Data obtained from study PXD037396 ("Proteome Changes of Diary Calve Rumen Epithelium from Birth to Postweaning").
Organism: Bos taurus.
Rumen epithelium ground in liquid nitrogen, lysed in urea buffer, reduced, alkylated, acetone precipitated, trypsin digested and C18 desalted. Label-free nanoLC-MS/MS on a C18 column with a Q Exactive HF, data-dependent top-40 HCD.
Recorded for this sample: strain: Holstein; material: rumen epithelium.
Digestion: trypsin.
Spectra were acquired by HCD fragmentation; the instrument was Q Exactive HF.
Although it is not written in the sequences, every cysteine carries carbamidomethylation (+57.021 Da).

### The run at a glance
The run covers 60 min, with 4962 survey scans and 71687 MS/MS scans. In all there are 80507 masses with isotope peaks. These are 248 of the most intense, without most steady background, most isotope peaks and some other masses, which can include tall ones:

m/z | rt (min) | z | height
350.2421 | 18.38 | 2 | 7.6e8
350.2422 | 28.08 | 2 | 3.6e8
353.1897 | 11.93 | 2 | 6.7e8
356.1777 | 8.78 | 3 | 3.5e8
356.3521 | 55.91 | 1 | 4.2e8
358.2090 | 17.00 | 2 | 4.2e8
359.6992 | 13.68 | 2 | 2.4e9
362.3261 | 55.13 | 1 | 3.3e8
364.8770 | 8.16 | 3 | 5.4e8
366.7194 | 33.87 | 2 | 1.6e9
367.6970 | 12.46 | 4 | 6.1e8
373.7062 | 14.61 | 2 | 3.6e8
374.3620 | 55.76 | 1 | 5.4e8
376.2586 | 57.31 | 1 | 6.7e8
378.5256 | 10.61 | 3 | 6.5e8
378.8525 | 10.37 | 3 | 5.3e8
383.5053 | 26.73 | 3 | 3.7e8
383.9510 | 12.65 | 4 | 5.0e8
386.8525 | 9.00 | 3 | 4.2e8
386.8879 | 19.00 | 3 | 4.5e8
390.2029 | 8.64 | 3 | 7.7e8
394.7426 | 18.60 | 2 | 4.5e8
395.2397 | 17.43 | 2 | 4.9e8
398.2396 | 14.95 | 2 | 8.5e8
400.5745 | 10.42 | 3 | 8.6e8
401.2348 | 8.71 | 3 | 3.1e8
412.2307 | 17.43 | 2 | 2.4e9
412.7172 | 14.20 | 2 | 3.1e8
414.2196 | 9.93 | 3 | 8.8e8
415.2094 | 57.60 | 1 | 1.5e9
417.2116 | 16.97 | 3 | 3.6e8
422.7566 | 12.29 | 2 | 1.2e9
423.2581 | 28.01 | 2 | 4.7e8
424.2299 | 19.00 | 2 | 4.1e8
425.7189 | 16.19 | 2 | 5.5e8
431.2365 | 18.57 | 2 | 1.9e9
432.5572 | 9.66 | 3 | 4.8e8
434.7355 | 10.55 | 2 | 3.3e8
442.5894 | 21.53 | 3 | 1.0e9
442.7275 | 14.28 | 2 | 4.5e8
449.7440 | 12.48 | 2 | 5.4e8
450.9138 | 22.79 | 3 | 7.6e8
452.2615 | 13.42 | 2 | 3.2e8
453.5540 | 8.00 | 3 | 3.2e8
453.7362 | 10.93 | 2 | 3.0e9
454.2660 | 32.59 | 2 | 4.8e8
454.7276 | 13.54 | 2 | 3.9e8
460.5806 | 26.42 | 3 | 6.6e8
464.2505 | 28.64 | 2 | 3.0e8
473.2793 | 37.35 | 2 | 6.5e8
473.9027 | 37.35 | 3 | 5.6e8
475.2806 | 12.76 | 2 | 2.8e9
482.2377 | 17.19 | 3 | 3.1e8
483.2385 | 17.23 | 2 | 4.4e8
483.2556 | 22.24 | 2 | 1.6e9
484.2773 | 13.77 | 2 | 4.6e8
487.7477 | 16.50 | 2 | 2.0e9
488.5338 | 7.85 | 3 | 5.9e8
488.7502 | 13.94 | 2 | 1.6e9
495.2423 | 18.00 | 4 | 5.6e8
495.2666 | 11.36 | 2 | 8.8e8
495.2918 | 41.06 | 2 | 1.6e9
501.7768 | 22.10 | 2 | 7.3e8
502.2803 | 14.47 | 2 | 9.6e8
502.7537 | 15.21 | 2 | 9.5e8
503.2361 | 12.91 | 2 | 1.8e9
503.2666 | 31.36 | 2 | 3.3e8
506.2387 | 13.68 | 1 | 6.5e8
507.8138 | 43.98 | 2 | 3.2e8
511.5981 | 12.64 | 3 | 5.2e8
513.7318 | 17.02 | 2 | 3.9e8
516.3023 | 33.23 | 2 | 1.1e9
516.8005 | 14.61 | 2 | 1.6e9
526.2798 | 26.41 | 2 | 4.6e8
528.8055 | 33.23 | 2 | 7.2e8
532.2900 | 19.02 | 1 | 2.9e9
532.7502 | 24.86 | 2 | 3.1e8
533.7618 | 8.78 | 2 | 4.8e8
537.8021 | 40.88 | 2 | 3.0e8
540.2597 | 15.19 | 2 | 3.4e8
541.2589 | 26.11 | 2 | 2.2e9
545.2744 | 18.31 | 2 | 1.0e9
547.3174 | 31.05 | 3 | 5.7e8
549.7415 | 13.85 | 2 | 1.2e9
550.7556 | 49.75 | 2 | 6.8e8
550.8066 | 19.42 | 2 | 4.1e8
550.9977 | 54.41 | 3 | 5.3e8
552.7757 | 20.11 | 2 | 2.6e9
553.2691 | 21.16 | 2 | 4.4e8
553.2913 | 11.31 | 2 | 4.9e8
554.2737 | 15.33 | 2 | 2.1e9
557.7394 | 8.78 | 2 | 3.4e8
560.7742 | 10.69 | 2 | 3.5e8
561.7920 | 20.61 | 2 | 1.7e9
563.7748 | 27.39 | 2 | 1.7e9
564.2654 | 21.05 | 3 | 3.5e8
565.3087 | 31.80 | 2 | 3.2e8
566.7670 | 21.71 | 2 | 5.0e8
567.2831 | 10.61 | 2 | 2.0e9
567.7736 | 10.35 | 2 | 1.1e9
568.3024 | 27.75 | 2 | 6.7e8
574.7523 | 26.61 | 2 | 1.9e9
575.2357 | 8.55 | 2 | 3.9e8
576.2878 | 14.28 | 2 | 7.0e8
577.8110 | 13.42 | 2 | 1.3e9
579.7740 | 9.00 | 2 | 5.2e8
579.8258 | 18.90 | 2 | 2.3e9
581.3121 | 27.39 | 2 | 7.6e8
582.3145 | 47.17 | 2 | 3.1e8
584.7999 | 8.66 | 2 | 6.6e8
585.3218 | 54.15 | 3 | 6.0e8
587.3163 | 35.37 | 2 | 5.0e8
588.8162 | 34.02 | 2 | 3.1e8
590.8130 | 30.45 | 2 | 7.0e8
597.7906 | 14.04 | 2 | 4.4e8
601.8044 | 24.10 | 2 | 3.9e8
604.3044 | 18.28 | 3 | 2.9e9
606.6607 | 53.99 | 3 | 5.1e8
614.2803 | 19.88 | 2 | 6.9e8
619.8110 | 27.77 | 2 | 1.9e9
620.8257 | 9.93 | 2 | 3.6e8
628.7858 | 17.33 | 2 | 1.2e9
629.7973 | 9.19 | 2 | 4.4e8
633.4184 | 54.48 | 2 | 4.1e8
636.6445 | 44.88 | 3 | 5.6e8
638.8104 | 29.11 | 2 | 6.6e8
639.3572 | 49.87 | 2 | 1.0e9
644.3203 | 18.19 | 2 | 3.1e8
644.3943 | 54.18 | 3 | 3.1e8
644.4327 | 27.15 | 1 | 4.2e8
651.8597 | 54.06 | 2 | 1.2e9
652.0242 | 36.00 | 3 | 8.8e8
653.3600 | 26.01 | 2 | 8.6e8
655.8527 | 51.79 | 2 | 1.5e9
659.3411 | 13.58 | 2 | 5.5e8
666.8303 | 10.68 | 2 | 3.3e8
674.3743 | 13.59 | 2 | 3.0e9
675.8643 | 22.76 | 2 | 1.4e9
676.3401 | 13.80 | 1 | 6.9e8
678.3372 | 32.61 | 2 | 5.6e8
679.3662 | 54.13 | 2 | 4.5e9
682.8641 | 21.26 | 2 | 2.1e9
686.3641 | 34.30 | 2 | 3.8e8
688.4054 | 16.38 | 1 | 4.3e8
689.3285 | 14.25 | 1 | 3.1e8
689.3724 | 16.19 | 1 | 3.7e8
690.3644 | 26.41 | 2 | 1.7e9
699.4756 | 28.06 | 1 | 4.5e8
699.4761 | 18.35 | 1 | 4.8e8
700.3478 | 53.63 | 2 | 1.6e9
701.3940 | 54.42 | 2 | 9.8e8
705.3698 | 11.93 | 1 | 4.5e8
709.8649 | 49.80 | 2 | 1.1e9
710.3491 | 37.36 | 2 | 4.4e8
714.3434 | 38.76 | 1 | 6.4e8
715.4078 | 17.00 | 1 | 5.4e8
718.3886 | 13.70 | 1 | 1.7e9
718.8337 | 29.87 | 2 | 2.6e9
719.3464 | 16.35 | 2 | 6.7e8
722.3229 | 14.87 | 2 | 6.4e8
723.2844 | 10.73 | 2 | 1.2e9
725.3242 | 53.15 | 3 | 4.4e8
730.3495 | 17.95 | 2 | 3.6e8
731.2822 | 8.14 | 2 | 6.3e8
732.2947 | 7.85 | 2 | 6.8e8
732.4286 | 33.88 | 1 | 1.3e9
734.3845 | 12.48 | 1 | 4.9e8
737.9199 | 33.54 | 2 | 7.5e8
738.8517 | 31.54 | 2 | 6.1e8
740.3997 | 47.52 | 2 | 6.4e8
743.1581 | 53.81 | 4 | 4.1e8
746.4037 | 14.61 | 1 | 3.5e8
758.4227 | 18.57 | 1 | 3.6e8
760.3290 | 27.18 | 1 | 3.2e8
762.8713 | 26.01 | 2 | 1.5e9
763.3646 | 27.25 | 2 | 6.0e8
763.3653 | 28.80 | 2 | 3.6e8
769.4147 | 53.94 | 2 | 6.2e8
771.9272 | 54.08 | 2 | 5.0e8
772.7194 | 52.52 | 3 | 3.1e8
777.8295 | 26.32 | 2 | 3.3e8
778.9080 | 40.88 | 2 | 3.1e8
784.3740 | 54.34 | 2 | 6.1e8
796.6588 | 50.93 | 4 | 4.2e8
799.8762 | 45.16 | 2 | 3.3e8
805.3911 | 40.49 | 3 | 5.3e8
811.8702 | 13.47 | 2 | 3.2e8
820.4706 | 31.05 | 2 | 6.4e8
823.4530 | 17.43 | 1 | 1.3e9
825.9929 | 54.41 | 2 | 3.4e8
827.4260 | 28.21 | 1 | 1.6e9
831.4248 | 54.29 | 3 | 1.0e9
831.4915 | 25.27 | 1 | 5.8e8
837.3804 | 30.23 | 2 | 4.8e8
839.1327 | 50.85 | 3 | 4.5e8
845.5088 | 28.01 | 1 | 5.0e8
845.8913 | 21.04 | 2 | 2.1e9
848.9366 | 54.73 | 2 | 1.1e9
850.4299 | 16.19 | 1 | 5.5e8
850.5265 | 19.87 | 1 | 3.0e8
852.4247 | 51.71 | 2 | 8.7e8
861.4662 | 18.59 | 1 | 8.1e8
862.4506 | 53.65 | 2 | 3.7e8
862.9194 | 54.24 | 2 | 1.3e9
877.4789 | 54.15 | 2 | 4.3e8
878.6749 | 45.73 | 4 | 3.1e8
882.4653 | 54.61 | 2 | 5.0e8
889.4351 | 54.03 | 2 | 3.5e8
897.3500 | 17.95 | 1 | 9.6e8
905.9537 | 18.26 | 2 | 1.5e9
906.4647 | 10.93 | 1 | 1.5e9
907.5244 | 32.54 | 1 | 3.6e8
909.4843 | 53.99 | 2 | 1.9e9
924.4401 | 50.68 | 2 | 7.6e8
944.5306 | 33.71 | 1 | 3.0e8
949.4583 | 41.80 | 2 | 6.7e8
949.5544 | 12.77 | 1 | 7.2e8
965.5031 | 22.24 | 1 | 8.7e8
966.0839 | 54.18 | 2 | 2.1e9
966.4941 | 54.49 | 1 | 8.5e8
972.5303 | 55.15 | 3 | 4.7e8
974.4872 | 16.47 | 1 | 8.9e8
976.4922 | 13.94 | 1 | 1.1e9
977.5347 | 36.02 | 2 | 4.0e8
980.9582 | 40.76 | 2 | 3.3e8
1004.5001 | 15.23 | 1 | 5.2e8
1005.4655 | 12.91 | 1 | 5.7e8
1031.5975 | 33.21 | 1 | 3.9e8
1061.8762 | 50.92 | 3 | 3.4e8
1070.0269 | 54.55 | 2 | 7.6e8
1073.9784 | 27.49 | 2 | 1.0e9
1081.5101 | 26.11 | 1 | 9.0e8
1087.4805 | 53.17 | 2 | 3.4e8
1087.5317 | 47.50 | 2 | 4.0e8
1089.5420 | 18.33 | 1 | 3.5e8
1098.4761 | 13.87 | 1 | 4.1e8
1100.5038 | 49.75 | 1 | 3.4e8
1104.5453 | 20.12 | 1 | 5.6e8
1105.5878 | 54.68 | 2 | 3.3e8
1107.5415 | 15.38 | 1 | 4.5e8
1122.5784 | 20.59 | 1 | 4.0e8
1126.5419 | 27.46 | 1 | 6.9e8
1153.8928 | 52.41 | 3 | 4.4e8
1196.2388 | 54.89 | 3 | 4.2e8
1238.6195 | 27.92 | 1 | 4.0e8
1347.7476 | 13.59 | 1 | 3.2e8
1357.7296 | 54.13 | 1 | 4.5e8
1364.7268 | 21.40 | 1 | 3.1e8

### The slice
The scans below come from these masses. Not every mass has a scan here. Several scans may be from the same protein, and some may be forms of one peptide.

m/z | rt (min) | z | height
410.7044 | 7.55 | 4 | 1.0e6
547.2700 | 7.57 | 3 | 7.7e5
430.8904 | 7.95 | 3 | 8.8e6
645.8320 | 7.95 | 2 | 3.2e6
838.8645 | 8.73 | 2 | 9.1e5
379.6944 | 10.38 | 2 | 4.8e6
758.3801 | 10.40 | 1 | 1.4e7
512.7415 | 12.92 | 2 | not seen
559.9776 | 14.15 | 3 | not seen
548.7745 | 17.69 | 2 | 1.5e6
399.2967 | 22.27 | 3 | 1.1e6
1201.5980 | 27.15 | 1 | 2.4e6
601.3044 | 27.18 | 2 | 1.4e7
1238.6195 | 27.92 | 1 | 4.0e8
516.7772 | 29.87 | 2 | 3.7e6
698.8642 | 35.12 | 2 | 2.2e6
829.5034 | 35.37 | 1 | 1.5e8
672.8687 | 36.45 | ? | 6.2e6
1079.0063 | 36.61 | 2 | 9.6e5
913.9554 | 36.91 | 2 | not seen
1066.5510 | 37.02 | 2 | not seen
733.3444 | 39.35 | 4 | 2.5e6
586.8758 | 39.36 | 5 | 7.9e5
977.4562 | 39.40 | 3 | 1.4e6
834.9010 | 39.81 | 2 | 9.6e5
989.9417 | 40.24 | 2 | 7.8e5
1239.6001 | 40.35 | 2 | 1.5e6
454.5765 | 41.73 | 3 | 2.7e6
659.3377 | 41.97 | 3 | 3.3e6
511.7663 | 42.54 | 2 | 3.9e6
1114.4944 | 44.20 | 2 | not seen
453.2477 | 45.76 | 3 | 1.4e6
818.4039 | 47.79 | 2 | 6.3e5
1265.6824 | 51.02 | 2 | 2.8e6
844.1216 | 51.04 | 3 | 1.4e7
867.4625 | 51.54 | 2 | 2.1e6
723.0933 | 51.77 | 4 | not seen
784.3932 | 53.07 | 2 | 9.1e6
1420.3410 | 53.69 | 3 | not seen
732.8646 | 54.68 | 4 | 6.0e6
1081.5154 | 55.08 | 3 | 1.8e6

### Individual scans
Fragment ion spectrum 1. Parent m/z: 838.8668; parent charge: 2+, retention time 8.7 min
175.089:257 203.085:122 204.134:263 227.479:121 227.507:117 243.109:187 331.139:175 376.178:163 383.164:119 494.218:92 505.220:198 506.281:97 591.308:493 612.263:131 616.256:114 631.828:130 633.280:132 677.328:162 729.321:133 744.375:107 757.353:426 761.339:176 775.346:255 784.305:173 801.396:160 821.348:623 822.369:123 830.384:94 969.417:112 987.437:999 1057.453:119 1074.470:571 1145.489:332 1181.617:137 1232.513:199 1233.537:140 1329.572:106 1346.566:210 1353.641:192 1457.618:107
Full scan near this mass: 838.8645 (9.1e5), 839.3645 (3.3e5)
Top hit: AMQNSASPEQQEGDGK 0.99
What each peak is:
- 987.437: y9+
- 1074.470: y10+
- 1145.489: y11+
- 204.134: y2+
- 175.089: a2+
- 1346.566: y13+
- 1232.513: y12+
- 505.220: y5+
- 243.109: QN internal
- 761.339: y7+
- 331.139: b3+
- 376.178: y4+
- 729.321: y14-NH3++
- 633.280: y6+
- 203.085: b2+
- 1057.453: y10-NH3+
- 616.256: y6-NH3+
- 969.417: y9-H2O+
- 1457.618: y14-NH3+
- 1329.572: y13-NH3+
- 494.218: y9++

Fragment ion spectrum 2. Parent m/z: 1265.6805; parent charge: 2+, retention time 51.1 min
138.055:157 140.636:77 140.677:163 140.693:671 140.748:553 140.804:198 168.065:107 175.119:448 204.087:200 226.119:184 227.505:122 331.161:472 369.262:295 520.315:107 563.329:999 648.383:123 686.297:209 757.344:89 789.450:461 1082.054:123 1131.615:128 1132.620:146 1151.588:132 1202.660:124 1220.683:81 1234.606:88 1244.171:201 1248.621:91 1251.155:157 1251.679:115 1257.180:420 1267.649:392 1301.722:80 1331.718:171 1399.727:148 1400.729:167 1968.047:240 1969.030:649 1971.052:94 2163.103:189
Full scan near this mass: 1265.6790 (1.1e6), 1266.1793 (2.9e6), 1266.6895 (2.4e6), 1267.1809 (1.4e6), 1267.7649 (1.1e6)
Top hit: VLRPGSSASLTCVAPLSGVDFQLR 0.90
What each peak is:
- 563.329: y4+
- 175.119: y1+
- 1257.180: p-NH3++
- 369.262: b3+
- 1968.047: b20+
- 1400.729: b14+ iso1
- 1399.727: b14+
- 1132.620: y10+ iso1
- 1131.615: y10+
- 1202.660: y11+
- 1301.722: y12+

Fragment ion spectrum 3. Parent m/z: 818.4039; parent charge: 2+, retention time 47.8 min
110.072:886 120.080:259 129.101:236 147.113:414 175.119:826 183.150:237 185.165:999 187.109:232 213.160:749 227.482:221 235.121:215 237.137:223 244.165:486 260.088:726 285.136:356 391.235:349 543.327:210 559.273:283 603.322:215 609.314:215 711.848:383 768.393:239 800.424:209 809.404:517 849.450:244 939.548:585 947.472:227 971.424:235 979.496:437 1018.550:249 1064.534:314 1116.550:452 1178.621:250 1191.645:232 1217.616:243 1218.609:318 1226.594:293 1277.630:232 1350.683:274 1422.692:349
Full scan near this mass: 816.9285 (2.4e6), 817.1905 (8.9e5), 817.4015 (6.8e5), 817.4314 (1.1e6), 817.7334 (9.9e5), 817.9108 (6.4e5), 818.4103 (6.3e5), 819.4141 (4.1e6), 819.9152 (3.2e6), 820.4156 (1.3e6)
Top hit: FHCNHPFLFFIR at M+1 0.25 or SGDVEEDASQLIFPK at M+1 0.10 or FHCN(deam)HPFLFFIR 0.05 or something unlisted 0.60
What each peak is (first sequence):
- 110.072: imm. H
- 175.119: y1+
- 939.548: y7+
- 809.404: p-NH3++
- 285.136: b2+
- 1350.683: y10+
- 120.080: imm. F

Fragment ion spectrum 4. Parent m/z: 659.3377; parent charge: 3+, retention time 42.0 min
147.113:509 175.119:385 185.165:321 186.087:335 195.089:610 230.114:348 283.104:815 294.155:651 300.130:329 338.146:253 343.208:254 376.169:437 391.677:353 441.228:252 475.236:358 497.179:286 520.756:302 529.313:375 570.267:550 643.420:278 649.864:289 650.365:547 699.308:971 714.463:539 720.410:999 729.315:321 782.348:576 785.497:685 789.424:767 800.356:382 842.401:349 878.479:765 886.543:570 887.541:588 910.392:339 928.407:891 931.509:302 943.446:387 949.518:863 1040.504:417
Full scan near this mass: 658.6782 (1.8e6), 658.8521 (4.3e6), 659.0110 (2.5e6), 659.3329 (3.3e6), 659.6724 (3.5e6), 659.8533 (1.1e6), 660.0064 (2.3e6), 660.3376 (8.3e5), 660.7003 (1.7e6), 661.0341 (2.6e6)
Top hit: GHVFEETQVAGTPMFVVK 0.99
What each peak is:
- 720.410: y6+
- 699.308: b6+
- 928.407: b8+
- 949.518: y9+
- 878.479: y8+
- 294.155: b3+
- 195.089: b2+
- 782.348: b7-H2O+
- 570.267: b5+
- 147.113: y1+
- 376.169: PMF internal
- 800.356: b7+
- 475.236: PMFV internal
- 391.677: b7-H2O++
- 230.114: TQ internal
- 931.509: y9-H2O+
- 441.228: b4+

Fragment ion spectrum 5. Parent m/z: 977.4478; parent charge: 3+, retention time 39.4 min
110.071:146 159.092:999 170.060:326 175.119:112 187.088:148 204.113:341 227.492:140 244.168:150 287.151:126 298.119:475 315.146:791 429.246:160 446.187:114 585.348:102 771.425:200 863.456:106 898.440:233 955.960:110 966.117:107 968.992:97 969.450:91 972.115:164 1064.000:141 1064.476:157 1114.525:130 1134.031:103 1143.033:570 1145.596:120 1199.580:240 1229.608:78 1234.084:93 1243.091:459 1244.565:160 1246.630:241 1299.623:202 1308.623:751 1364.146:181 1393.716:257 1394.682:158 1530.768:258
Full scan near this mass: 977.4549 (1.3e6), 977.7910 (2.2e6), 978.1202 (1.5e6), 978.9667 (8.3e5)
Top hit: WQMSLGTSEDHQHFTCTIWRPQGK 0.90
What each peak is:
- 159.092: imm. W
- 315.146: b2+
- 1308.623: y22++
- 1143.033: y19++
- 298.119: b2-NH3+
- 1243.091: y21++
- 1530.768: y12+
- 1393.716: y11+
- 1246.630: y10+
- 1199.580: y20++
- 898.440: y14++
- 1299.623: y22-H2O++
- 771.425: y6+
- 1364.146: y23-NH3++
- 429.246: y4+
- 110.071: imm. H
- 1064.000: y17++
- 1114.525: y18++
- 287.151: a2+
- 1145.596: y9+
- 446.187: b3+
- 955.960: y15++
- 1134.031: y19-H2O++
- 585.348: y5+
- 1234.084: y21-H2O++
- 1229.608: y10-NH3+

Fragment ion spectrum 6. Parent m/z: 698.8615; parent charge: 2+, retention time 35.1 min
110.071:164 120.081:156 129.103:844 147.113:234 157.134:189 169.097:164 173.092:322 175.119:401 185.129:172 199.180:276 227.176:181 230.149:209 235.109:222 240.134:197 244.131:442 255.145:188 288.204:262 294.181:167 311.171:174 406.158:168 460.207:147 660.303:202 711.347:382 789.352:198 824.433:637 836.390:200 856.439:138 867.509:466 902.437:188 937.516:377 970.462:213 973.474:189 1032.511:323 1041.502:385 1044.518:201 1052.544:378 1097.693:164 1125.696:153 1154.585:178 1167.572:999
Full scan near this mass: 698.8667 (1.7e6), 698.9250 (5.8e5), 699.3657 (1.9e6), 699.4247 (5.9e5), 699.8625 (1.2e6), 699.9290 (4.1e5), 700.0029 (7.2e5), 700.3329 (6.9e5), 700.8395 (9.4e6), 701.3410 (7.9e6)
Top hit: TKDDIIMYEIR 0.99
What each peak is:
- 1167.572: y9+
- 824.433: y6+
- 175.119: y1+
- 711.347: y5+
- 1052.544: y8+
- 937.516: y7+
- 288.204: y2+
- 230.149: b2+
- 460.207: b4+

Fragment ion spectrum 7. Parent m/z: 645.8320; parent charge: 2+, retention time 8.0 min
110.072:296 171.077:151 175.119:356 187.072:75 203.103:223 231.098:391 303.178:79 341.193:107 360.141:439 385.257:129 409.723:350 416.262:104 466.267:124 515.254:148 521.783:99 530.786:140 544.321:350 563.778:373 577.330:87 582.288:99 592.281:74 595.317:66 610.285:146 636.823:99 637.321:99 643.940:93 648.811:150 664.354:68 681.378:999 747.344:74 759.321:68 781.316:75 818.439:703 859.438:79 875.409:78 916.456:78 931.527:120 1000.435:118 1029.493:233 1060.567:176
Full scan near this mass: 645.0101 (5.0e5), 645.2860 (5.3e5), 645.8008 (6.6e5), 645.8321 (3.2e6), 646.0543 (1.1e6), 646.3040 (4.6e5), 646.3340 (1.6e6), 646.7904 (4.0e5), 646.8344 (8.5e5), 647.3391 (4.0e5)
Top hit: TEEIHHQLQR 0.99
What each peak is:
- 681.378: y5+
- 818.439: y6+
- 360.141: b3+
- 231.098: b2+
- 175.119: y1+
- 409.723: y6++
- 544.321: y4+
- 110.072: imm. H
- 203.103: a2+
- 1060.567: y8+
- 610.285: b5+
- 530.786: y8++
- 466.267: y7++
- 931.527: y7+
- 341.193: y5++
- 416.262: y3+
- 521.783: y8-H2O++
- 637.321: p-NH3++
- 582.288: a5+
- 636.823: p-H2O++
- 303.178: y2+
- 875.409: b7+
- 747.344: b6+
- 664.354: y5-NH3+

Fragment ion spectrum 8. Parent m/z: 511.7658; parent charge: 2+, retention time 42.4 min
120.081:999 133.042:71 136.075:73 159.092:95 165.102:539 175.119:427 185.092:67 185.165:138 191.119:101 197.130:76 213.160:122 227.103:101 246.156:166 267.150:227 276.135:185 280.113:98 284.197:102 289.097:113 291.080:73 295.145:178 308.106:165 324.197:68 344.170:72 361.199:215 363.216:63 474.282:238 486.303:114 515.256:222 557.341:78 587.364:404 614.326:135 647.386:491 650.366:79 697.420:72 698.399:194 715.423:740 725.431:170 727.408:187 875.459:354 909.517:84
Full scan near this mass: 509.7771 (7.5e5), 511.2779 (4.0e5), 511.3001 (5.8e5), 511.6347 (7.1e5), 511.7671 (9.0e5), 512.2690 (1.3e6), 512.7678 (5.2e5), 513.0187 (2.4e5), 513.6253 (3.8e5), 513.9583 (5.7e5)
Top hit: FCQLLWR 0.90
What each peak is:
- 120.081: imm. F
- 715.423: y5+
- 175.119: y1+
- 587.364: y4+
- 875.459: y6+
- 474.282: y3+
- 361.199: y2+
- 698.399: y5-NH3+
- 308.106: b2+
- 289.097: CQ internal
- 280.113: a2+
- 159.092: imm. W
- 344.170: y2-NH3+
- 133.042: imm. C(cam)

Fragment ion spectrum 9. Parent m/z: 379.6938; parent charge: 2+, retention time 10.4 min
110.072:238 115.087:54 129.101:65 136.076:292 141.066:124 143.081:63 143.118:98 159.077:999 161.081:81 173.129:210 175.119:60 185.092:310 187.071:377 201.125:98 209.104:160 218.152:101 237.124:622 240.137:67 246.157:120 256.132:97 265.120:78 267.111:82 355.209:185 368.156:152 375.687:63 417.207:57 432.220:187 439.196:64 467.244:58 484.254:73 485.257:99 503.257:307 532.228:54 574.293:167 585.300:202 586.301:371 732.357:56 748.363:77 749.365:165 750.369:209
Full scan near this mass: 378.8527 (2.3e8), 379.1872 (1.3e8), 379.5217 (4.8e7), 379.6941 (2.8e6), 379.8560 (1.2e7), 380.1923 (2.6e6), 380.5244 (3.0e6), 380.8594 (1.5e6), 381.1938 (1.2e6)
Top hit: (ac)-AAAAGEAR 0.99
What each peak is:
- 185.092: b2+
- 503.257: y5+
- 432.220: y4+
- 574.293: y6+
- 246.157: y2+
- 256.132: b3+
- 175.119: y1+

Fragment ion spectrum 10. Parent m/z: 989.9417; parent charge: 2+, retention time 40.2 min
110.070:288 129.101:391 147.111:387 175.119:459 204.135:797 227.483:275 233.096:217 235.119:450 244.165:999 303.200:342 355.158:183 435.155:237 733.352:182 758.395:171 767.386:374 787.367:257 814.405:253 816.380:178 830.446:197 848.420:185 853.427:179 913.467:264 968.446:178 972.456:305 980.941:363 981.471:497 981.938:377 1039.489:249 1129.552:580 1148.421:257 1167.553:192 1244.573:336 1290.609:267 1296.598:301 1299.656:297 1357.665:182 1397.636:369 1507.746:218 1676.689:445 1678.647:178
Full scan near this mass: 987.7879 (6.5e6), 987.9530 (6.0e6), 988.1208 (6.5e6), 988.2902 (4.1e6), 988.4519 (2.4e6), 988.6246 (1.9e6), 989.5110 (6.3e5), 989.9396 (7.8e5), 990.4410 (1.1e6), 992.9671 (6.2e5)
Top hit: MTDSFTEQADQVTAEVGK, carrying a sodium ion in place of a proton (+21.982 Da) at an undetermined site 0.90
What each peak is:
- 204.135: y2+
- 1676.689: b15+
- 129.101: y1-H2O+
- 147.111: y1+
- 1397.636: y13+
- 980.941: p-H2O++
- 303.200: y3+
- 1296.598: y12+
- 1148.421: b10+
- 1039.489: y10+
- 435.155: b4+
- 233.096: b2+
- 1167.553: y11+
- 816.380: y15++

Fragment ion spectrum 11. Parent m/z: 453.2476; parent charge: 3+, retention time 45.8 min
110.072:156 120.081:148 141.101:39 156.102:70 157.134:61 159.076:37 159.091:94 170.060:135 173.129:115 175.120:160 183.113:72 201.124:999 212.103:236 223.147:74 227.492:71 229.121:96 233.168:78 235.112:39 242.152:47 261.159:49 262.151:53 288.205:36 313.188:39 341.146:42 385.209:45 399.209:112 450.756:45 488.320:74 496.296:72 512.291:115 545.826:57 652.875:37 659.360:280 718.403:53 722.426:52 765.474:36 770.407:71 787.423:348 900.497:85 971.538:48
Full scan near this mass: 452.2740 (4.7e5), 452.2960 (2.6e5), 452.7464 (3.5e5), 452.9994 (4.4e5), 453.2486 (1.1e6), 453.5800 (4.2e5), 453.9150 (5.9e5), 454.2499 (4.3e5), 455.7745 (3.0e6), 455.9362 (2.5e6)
Top hit: DIGTAIQFLHSR 0.99
What each peak is:
- 201.124: a2+
- 787.423: y6+
- 659.360: y5+
- 175.120: y1+
- 110.072: imm. H
- 120.081: imm. F
- 512.291: y4+
- 399.209: y3+
- 229.121: b2+
- 900.497: y7+
- 770.407: y6-NH3+
- 262.151: y2+
- 261.159: FL internal
- 971.538: y8+
- 242.152: IQ internal
- 385.209: y6-H2O++
- 450.756: y7++
- 313.188: AIQ internal
- 159.076: GT internal

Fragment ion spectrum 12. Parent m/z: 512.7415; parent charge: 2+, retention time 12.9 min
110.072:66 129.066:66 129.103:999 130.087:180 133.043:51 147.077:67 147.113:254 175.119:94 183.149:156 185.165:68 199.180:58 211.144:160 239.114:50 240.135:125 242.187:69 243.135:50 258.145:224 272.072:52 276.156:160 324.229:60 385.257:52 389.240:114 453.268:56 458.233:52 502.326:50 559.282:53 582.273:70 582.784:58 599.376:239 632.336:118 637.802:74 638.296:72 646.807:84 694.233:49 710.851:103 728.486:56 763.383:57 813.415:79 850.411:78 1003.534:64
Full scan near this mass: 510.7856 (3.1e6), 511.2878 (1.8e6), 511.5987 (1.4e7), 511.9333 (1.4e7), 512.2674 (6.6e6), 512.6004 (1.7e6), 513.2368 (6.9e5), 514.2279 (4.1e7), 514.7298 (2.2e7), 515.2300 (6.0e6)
Top hit: SSSMTLNER 0.90
What each peak is:
- 632.336: y5+
- 175.119: y1+
- 850.411: y7+
- 147.077: a2+
- 763.383: y6+

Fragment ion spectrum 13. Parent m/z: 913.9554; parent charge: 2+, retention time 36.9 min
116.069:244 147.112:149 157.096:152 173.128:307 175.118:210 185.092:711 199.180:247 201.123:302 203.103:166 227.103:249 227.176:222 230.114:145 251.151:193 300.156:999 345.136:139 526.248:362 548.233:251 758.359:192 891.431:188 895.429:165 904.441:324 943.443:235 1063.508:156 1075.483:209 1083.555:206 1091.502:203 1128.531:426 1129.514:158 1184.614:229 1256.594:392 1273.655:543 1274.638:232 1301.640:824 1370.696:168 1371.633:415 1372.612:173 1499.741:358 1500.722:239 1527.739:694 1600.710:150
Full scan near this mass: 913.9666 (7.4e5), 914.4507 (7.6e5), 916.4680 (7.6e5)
Top hit: LLTQDQGQGGAPLPEPSP + a sodium ion in place of a proton (+21.982 Da) (site open) 0.90
What each peak is:
- 300.156: y3+
- 185.092: y2-H2O+
- 1527.739: b15+
- 1128.531: y12+
- 1371.633: y14+
- 1256.594: y13+
- 1499.741: a15+
- 548.233: y5+
- 199.180: a2+
- 116.069: y1+
- 943.443: y10+
- 227.176: b2+
- 758.359: y7+
- 203.103: y2+
- 1600.710: y16+
- 230.114: TQ internal

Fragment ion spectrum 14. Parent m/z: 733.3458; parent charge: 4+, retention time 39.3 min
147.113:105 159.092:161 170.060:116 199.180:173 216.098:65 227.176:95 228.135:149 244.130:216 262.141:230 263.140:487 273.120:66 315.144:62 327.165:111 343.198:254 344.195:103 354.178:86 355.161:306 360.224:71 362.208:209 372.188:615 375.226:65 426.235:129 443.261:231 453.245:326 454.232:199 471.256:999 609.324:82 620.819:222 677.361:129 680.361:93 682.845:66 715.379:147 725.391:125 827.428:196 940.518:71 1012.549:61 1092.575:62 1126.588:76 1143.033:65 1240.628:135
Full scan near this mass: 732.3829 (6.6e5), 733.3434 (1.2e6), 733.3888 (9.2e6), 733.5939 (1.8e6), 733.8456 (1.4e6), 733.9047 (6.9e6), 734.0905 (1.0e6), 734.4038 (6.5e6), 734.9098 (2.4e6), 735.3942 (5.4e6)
Top hit: WQMSLGTSEDHQHFTCTIWRPQGK 0.60 or something unlisted 0.40
What each peak is:
- 159.092: imm. W
- 147.113: y1+
- 1143.033: y19++
- 315.144: b2+

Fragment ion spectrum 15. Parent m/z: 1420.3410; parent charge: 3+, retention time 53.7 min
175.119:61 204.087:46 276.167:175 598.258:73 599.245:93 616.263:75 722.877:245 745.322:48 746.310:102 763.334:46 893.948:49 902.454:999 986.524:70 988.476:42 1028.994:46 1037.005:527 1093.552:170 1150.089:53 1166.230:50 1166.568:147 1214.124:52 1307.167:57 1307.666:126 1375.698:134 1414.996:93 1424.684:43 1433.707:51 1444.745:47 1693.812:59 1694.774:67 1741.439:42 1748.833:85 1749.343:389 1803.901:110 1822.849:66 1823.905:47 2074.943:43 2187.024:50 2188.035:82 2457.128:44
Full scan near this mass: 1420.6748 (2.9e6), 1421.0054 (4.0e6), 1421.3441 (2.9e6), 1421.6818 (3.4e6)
Top hit: SNTGGQAFPQCVFDHWQILPGDPFDNTSRPSQVVAETR 0.90
What each peak is:
- 902.454: y16++
- 1037.005: y19++
- 722.877: y13++
- 276.167: y2+
- 1093.552: y20++
- 1375.698: y24++
- 1307.666: y23++ iso1
- 1803.901: y16+
- 746.310: b8-NH3+
- 599.245: b7-NH3+
- 1748.833: y30++
- 2188.035: b19+ iso1
- 616.263: b7+
- 598.258: b7-H2O+
- 986.524: y9+
- 175.119: y1+
- 1307.167: y23++
- 1150.089: y21++
- 1214.124: y22++
- 2187.024: b19+
- 893.948: y16-NH3++
- 745.322: b8-H2O+
- 1444.745: y13+
- 763.334: b8+
- 1424.684: y25-NH3++
- 988.476: y18++

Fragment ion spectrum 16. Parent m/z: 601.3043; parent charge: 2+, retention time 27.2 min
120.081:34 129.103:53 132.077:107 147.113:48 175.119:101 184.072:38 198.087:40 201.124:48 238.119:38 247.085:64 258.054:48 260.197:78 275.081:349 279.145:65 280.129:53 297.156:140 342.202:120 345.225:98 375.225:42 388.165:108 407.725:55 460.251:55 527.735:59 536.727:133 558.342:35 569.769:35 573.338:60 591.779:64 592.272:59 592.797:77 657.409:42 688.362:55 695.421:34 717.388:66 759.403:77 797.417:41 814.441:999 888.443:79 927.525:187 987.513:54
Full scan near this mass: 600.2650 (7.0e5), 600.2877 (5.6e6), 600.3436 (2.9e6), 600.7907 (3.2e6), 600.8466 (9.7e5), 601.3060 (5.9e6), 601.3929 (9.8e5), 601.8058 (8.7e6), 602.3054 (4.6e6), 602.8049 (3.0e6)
Top hit: NCLPDSVQIR 0.90
What each peak is:
- 814.441: y7+
- 275.081: b2+
- 927.525: y8+
- 388.165: b3+
- 175.119: y1+
- 717.388: y6+
- 247.085: a2+
- 407.725: y7++
- 258.054: b2-NH3+
- 797.417: y7-NH3+

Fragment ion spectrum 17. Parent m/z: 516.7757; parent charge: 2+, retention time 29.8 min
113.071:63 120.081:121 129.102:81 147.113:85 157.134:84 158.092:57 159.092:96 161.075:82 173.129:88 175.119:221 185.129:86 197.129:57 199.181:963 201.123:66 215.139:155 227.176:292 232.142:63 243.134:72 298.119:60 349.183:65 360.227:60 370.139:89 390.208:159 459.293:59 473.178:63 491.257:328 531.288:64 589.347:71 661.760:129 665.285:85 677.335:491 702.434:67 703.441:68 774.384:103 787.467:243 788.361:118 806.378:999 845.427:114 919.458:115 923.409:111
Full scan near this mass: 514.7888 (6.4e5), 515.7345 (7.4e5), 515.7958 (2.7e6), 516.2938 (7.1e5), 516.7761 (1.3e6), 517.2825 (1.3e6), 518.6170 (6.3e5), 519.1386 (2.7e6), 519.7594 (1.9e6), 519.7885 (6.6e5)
Top hit: LIEWTSAGR 0.99
What each peak is:
- 806.378: y7+
- 199.181: a2+
- 677.335: y6+
- 491.257: y5+
- 227.176: b2+
- 175.119: y1+
- 390.208: y4+
- 215.139: IE-CO internal
- 788.361: y7-H2O+
- 919.458: y8+
- 159.092: imm. W
- 243.134: IE internal
- 232.142: y2+
- 158.092: y1-NH3+

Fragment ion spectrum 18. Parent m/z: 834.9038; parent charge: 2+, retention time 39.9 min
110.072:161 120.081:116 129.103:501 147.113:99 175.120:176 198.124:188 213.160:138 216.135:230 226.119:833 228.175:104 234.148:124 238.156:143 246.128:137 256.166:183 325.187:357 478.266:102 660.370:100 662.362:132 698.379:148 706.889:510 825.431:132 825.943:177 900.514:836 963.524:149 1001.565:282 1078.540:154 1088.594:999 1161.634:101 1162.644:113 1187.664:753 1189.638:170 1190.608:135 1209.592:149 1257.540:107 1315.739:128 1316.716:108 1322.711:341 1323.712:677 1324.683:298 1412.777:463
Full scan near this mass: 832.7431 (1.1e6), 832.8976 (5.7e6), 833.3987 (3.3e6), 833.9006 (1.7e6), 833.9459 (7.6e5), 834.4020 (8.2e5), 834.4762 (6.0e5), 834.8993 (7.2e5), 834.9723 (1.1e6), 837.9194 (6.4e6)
Top hit: TDKDMDGFVSGLEVR 0.85 or something unlisted 0.15
What each peak is:
- 175.120: y1+
- 1078.540: y10+
- 963.524: y9+
- 1209.592: y11+
- 120.081: imm. F
- 660.370: y6+

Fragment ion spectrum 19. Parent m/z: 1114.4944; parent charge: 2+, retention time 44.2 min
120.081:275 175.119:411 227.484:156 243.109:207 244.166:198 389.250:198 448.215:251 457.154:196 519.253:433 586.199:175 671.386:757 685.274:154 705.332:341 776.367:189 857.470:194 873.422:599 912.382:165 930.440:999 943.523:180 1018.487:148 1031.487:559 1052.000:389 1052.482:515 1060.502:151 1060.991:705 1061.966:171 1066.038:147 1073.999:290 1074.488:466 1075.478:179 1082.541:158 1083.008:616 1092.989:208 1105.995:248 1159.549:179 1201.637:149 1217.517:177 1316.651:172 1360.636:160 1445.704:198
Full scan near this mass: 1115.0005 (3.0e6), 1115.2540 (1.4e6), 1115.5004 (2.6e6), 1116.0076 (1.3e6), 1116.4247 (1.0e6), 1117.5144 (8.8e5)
Top hit: no peptide assigned

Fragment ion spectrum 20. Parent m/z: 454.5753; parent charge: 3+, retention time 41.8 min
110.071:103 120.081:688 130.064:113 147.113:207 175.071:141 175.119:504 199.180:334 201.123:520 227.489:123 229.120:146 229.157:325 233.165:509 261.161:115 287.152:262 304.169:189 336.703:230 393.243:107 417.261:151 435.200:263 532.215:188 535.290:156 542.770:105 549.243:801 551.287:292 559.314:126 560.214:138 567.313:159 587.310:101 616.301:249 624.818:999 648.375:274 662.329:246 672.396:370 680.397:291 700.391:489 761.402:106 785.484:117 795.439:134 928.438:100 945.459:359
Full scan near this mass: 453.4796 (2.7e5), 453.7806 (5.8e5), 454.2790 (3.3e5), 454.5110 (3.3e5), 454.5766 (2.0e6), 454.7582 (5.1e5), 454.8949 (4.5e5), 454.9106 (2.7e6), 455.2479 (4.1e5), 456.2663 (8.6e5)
Top hit: LFRPWLNMER 0.99
What each peak is:
- 624.818: y9++
- 549.243: y4+
- 120.081: imm. F
- 233.165: a2+
- 175.119: y1+
- 700.391: b5+
- 672.396: a5+
- 945.459: y7+
- 551.287: y8++
- 435.200: y3+
- 616.301: y9-NH3++
- 662.329: y5+
- 532.215: y4-NH3+
- 417.261: b3+
- 261.161: b2+
- 542.770: y8-NH3++
- 587.310: FRPW internal
- 928.438: y7-NH3+

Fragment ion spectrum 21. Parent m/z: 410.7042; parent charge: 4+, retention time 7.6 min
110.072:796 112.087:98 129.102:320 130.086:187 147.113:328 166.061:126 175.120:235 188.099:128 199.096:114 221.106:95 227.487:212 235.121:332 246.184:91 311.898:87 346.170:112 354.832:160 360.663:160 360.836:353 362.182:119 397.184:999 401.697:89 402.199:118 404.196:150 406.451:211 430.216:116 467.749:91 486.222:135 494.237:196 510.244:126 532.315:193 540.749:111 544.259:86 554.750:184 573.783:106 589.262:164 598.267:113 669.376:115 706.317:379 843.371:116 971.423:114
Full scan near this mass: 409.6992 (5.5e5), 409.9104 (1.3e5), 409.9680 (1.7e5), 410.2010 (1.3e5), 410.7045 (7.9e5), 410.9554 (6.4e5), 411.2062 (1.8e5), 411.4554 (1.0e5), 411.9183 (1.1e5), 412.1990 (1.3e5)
Top hit: (pyro)-QERPPDHQHSAQVK 0.99
What each peak is:
- 397.184: b3+
- 110.072: imm. H
- 706.317: b6+
- 147.113: y1+
- 129.102: y1-H2O+
- 406.451: p-NH3++++
- 494.237: b4+
- 532.315: y5+
- 130.086: y1-NH3+
- 554.750: b9++
- 589.262: b10-H2O++
- 486.222: b8++
- 843.371: b7+
- 669.376: y6+
- 971.423: b8+
- 199.096: b3++
- 598.267: b10++
- 573.783: y10++
- 112.087: imm. R-NH3
- 246.184: y2+
- 467.749: y8++

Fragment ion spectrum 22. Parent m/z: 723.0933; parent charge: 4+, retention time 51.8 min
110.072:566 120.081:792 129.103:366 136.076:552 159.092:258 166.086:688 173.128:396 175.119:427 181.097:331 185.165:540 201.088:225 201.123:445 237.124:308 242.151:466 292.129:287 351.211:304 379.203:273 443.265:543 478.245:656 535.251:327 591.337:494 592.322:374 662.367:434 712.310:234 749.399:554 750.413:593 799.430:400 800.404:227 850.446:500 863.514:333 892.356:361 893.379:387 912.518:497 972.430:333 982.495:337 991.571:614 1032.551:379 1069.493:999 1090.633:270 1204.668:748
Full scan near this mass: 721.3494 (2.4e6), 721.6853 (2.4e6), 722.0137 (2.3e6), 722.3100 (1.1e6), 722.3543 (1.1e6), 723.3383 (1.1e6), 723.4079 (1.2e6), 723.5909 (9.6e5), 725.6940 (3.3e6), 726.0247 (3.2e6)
Top hit: VLQEDRDHWDEVKEEMTSALATMR 0.90
What each peak is:
- 478.245: y4+
- 110.072: imm. H
- 749.399: y7+
- 185.165: a2+
- 850.446: y8+
- 662.367: y6+
- 175.119: y1+
- 159.092: imm. W
- 712.310: b11++

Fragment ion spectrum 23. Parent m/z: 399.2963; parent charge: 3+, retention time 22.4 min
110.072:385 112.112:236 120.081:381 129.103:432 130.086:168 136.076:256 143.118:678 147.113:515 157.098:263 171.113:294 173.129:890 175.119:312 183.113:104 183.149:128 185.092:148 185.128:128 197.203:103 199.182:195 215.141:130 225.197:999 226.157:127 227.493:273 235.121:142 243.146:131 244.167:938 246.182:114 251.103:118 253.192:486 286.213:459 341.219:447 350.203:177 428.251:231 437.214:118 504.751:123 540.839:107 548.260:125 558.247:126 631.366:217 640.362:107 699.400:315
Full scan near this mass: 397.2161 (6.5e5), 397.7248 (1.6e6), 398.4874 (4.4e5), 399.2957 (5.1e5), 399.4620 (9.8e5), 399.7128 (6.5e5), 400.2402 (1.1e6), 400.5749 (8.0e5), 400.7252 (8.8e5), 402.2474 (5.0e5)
Top hit: no peptide assigned

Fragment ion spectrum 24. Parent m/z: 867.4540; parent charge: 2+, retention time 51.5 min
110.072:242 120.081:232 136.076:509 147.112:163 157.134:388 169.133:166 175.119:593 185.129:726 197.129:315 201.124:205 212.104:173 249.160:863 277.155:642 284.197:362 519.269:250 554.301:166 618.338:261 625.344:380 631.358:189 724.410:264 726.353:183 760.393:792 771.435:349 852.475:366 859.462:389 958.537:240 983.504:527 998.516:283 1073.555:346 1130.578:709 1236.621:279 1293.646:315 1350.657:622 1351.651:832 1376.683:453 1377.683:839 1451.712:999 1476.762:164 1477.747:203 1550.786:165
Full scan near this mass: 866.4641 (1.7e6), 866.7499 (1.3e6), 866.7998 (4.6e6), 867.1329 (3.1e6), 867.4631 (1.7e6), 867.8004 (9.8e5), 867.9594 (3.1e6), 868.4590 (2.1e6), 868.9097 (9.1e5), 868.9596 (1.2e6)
Top hit: LGLVDYDVVEASNLAR 0.99
What each peak is:
- 1351.651: y12+
- 760.393: y7+
- 175.119: y1+
- 136.076: imm. Y
- 859.462: y8+
- 284.197: b3+
- 1073.555: y10+
- 1236.621: y11+
- 958.537: y9+
- 631.358: y6+

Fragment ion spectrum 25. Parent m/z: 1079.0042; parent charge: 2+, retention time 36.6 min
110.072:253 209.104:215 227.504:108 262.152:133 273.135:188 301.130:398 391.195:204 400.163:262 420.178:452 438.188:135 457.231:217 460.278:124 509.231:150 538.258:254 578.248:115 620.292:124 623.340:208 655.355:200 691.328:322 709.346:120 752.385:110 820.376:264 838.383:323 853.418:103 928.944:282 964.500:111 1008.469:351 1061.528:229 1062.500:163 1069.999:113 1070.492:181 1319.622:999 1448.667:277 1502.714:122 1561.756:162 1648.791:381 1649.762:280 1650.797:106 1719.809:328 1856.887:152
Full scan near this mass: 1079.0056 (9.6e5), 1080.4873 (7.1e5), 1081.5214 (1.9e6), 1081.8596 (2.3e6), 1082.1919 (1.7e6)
Top hit: HYHASLEPVDFVNAADESR 0.99
What each peak is:
- 1319.622: y12+
- 420.178: b3-H2O+
- 301.130: b2+
- 1648.791: y15+
- 1008.469: y9+
- 1719.809: y16+
- 838.383: b7+
- 691.328: b6-H2O+
- 928.944: y17++
- 1448.667: y13+
- 820.376: b7-H2O+
- 110.072: imm. H
- 209.104: HA internal
- 391.195: y3+
- 273.135: a2+
- 1070.492: p-NH3++
- 1561.756: y14+
- 1856.887: y17+
- 509.231: b4+
- 438.188: b3+
- 262.152: y2+
- 709.346: b6+
- 578.248: b5-H2O+
- 1069.999: p-H2O++

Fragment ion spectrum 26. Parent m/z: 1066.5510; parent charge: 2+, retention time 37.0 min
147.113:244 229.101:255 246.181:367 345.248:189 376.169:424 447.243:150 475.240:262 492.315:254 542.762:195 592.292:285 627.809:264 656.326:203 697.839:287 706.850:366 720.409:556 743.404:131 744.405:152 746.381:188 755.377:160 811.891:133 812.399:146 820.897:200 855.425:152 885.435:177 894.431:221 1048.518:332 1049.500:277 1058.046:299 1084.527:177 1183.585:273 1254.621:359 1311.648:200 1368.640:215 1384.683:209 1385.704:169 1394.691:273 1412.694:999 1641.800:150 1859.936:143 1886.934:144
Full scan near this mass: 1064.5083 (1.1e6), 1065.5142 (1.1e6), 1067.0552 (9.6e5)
Relative to scan 4, the neutral mass is about 156.10 Da heavier. Shared peaks include scan 4's y1+ and y6+. Shifted by that mass: that scan's b8+ to 1084.527 (b9+ here).
Top hit: RGHVFEETQVAGTPMFVVK 0.99
What each peak is:
- 1412.694: b13+
- 720.409: y6+
- 376.169: PMF internal
- 246.181: y2+
- 706.850: b13++
- 1254.621: b11+
- 1058.046: p-NH3++
- 697.839: b13-H2O++
- 592.292: b10++
- 1394.691: b13-H2O+
- 1183.585: b10+
- 627.809: b11++
- 475.240: PMFV internal
- 229.101: PM internal
- 492.315: y4+
- 147.113: y1+
- 894.431: b16++
- 656.326: b12++
- 1311.648: b12+
- 820.897: b15++
- 542.762: b9++
- 345.248: y3+
- 746.381: b14-H2O++
- 1084.527: b9+
- 885.435: b16-H2O++
- 755.377: b14++
- 812.399: b15-H2O++ iso1
- 1886.934: b17+
- 811.891: b15-H2O++

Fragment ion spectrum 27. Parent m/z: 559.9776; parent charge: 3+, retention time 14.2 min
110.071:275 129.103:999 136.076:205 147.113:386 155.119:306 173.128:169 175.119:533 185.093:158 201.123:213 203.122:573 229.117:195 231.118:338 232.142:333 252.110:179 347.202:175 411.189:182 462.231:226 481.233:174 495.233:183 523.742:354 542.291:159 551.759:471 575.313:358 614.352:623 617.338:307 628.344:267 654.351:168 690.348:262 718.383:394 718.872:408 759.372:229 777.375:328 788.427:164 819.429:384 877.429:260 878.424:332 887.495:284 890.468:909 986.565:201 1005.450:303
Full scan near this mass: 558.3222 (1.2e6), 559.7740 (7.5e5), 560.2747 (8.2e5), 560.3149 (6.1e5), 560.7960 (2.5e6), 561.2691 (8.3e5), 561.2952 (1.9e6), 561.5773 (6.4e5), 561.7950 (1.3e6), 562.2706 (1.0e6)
Top hit: LKETGYVVERPSTAK 0.99
What each peak is:
- 129.103: y1-H2O+
- 718.872: y13++
- 147.113: y1+
- 575.313: y10++
- 887.495: y8+
- 628.344: b11-NH3++
- 201.123: y2-NH3+
- 136.076: imm. Y
- 986.565: y9+
- 654.351: y12++
- 788.427: y7+

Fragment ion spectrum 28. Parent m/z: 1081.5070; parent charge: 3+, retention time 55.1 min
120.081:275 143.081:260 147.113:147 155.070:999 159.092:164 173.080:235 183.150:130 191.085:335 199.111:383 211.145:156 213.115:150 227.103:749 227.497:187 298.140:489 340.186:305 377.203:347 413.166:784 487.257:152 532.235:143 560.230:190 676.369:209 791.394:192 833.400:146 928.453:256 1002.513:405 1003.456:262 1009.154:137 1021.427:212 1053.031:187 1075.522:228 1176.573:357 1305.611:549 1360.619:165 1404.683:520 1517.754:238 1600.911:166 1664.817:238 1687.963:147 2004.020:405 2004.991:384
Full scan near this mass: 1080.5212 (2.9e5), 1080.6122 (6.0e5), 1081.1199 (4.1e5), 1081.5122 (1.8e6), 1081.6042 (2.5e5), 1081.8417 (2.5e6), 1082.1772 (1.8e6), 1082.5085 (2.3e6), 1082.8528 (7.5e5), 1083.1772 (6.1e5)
Top hit: SMPEADFSSWTPLEFLVETFHDWITEK 0.99
What each peak is:
- 413.166: PEAD internal
- 227.103: PE internal
- 1305.611: y10+
- 1404.683: y11+
- 298.140: PEA internal
- 1002.513: y16++
- 2004.020: y16+
- 1176.573: y9+
- 377.203: y3+
- 191.085: a2+
- 340.186: PLE internal
- 120.081: imm. F
- 928.453: y7+
- 1517.754: y12+
- 1664.817: y13+
- 1075.522: y8+
- 676.369: y5+
- 791.394: y6+
- 1053.031: y17++
- 159.092: imm. W
- 211.145: PL internal
- 487.257: PLEF internal
- 147.113: y1+
- 183.150: PL-CO internal

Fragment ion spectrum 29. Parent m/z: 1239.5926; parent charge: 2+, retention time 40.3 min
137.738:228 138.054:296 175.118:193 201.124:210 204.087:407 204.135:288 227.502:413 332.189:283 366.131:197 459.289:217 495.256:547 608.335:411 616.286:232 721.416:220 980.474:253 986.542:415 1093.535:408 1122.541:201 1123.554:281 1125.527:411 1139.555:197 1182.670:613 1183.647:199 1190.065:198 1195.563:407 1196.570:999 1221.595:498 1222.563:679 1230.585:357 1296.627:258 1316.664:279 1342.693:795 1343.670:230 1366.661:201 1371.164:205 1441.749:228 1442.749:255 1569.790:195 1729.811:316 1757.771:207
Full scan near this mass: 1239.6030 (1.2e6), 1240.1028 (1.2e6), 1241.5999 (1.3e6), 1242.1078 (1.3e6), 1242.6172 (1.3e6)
Top hit: EVFGSGTACQVCPVHQILYQGK 0.99
What each peak is:
- 1342.693: y11+
- 1182.670: y10+
- 495.256: y4+
- 986.542: y8+
- 608.335: y5+
- 1125.527: y20++
- 1230.585: p-H2O++
- 1729.811: y14+
- 204.135: y2+
- 332.189: y3+
- 1442.749: y12+ iso1
- 1441.749: y12+
- 721.416: y6+
- 201.124: a2+
- 1757.771: b16+
- 1569.790: y13+

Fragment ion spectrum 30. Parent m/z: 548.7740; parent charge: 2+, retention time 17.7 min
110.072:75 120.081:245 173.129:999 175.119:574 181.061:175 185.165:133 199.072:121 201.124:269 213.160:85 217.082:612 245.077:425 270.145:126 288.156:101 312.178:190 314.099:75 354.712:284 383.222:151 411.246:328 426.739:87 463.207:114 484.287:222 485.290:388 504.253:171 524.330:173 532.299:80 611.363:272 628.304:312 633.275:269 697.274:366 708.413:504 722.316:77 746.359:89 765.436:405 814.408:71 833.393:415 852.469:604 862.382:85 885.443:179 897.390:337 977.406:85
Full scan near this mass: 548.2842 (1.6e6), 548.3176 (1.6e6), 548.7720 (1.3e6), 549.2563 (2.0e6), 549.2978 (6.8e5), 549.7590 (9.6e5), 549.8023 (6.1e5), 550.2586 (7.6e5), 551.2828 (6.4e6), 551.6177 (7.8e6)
Top hit: DESGPSIVHR 0.99
What each peak is:
- 173.129: SI-CO internal
- 217.082: a2+
- 852.469: y8+
- 175.119: y1+
- 708.413: y6+
- 245.077: b2+
- 765.436: y7+
- 411.246: y3+
- 354.712: y6++
- 611.363: y5+
- 201.124: SI internal
- 312.178: y2+
- 524.330: y4+
- 383.222: y7++
- 185.165: IV-CO internal
- 426.739: y8++
- 213.160: IV internal
- 110.072: imm. H
- 314.099: b3-H2O+

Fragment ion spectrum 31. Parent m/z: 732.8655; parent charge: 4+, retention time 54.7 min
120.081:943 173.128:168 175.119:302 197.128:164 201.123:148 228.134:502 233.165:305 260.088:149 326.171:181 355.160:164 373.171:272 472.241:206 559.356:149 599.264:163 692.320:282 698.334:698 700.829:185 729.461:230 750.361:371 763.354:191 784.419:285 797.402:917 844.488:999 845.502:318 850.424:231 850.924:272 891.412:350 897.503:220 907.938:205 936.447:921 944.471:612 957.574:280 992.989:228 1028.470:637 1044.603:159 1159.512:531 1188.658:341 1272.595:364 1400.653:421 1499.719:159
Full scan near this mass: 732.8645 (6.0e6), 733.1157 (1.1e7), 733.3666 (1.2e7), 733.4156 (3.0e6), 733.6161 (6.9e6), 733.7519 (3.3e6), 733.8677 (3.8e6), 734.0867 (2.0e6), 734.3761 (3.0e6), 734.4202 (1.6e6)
Top hit: DKEPEVVFIGDSLVQLMHQCEIWR 0.99
What each peak is:
- 120.081: imm. F
- 936.447: y15++
- 797.402: b7+
- 698.334: b6+
- 1028.470: y7+
- 944.471: b8+
- 1159.512: y8+
- 228.134: VQ internal
- 1400.653: y10+
- 750.361: y11++
- 1272.595: y9+
- 891.412: y6+
- 175.119: y1+
- 692.320: y10-NH3++
- 373.171: b3+
- 850.924: y13++ iso1
- 850.424: y13++
- 992.989: y16++
- 907.938: y14++
- 763.354: y5+
- 700.829: y10++
- 326.171: PEV internal
- 173.128: SL-CO internal
- 355.160: b3-H2O+
- 599.264: b5+
- 1499.719: y11+
- 260.088: GDS internal
- 201.123: SL internal

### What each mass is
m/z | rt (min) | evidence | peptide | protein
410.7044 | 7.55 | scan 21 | (pyro)-QERPPDHQHSAQVK | ESYT2
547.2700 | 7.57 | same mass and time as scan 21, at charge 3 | (pyro)-QERPPDHQHSAQVK | ESYT2
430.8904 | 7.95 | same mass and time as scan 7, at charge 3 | TEEIHHQLQR | SERPINB13
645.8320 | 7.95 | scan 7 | TEEIHHQLQR | SERPINB13
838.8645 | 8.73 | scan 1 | AMQNSASPEQQEGDGK | ADRM1
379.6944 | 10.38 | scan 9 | (ac)-AAAAGEAR | QDPR
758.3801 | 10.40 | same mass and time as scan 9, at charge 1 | (ac)-AAAAGEAR | QDPR
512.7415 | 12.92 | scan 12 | SSSMTLNER | MGC139150 protein (A5D7B8)
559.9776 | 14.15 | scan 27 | LKETGYVVERPSTAK | MGC139150 protein (A5D7B8)
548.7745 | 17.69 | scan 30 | DESGPSIVHR | ACTG1 (or a close relative)
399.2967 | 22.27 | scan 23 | unlabelled | -
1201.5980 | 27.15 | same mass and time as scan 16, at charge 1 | NCLPDSVQIR | EIF6
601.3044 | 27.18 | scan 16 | NCLPDSVQIR | EIF6
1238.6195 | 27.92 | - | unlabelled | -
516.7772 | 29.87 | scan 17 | LIEWTSAGR | SERPINB13
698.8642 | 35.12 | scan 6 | TKDDIIMYEIR | SAMM50
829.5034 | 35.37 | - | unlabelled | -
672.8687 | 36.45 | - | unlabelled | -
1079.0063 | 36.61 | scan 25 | HYHASLEPVDFVNAADESR | SERPINB13
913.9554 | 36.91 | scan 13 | LLTQDQGQGGAPLPEPSP, carrying a sodium ion in place of a proton (+21.982 Da) at an undetermined site | PAFAH1B3
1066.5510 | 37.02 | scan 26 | RGHVFEETQVAGTPMFVVK | EEF2
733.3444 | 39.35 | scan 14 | WQMSLGTSEDHQHFTCTIWRPQGK (uncertain) | MYDGF, if the peptide is right
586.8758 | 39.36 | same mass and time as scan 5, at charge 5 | WQMSLGTSEDHQHFTCTIWRPQGK | MYDGF
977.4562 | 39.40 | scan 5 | WQMSLGTSEDHQHFTCTIWRPQGK | MYDGF
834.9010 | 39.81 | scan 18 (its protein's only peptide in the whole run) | TDKDMDGFVSGLEVR | EPS15 (rests on one peptide)
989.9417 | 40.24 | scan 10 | MTDSFTEQADQVTAEVGK plus a sodium ion in place of a proton (+21.982 Da), site not determined | QDPR
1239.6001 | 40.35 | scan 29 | EVFGSGTACQVCPVHQILYQGK | BCAT2
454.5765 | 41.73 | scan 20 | LFRPWLNMER | BCAT2
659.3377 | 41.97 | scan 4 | GHVFEETQVAGTPMFVVK | EEF2
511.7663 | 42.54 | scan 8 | FCQLLWR | -
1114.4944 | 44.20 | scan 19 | unlabelled | -
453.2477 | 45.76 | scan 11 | DIGTAIQFLHSR | MAPKAPK3
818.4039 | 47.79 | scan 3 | FHCNHPFLFFIR at M+1 (only a guess) | SERPINB13, if the peptide is right
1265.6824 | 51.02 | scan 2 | VLRPGSSASLTCVAPLSGVDFQLR | A1BG
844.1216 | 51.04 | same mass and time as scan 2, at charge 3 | VLRPGSSASLTCVAPLSGVDFQLR | A1BG
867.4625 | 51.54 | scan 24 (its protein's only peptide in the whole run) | LGLVDYDVVEASNLAR | MOCS3 (rests on one peptide)
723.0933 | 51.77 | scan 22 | VLQEDRDHWDEVKEEMTSALATMR | MAPKAPK3
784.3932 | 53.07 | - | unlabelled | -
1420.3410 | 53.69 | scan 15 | SNTGGQAFPQCVFDHWQILPGDPFDNTSRPSQVVAETR | EEF2
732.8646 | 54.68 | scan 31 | DKEPEVVFIGDSLVQLMHQCEIWR | PAFAH1B3
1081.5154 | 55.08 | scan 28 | SMPEADFSSWTPLEFLVETFHDWITEK | QDPR

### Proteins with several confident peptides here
- Scans 4, 15 and 26: 3 peptides of Elongation factor 2 (EEF2, Q3SYU2). These scans cover residues 767-785 and 802-839 of its 858 residues.
- Scans 7, 17 and 25: 3 peptides of Serpin family B member 13 (SERPINB13, E1BIP8). These scans cover residues 80-89, 128-146 and 268-276 of its 384 residues. Scan 3 may belong here too.
- Scans 9, 10 and 28: 3 peptides of Dihydropteridine reductase (QDPR, Q3T0Z7). These scans cover residues 2-9, 54-71 and 191-217 of its 242 residues.
- Scans 11 and 22: 2 peptides of MAP kinase-activated protein kinase 3 (MAPKAPK3, Q3SYZ2). These scans cover residues 151-162 and 322-345 of its 384 residues.
- Scans 12 and 27: 2 peptides of MGC139150 protein (MGC139150, A5D7B8). These scans cover residues 461-475 and 623-631 of its 921 residues.
- Scans 13 and 31: 2 peptides of Platelet-activating factor acetylhydrolase IB subunit alpha1 (PAFAH1B3, Q29460). These scans cover residues 36-59 and 215-232 of its 232 residues.
- Scans 20 and 29: 2 peptides of Branched-chain-amino-acid aminotransferase, mitochondrial (BCAT2, Q5EA40). These scans cover residues 118-127 and 335-356 of its 393 residues.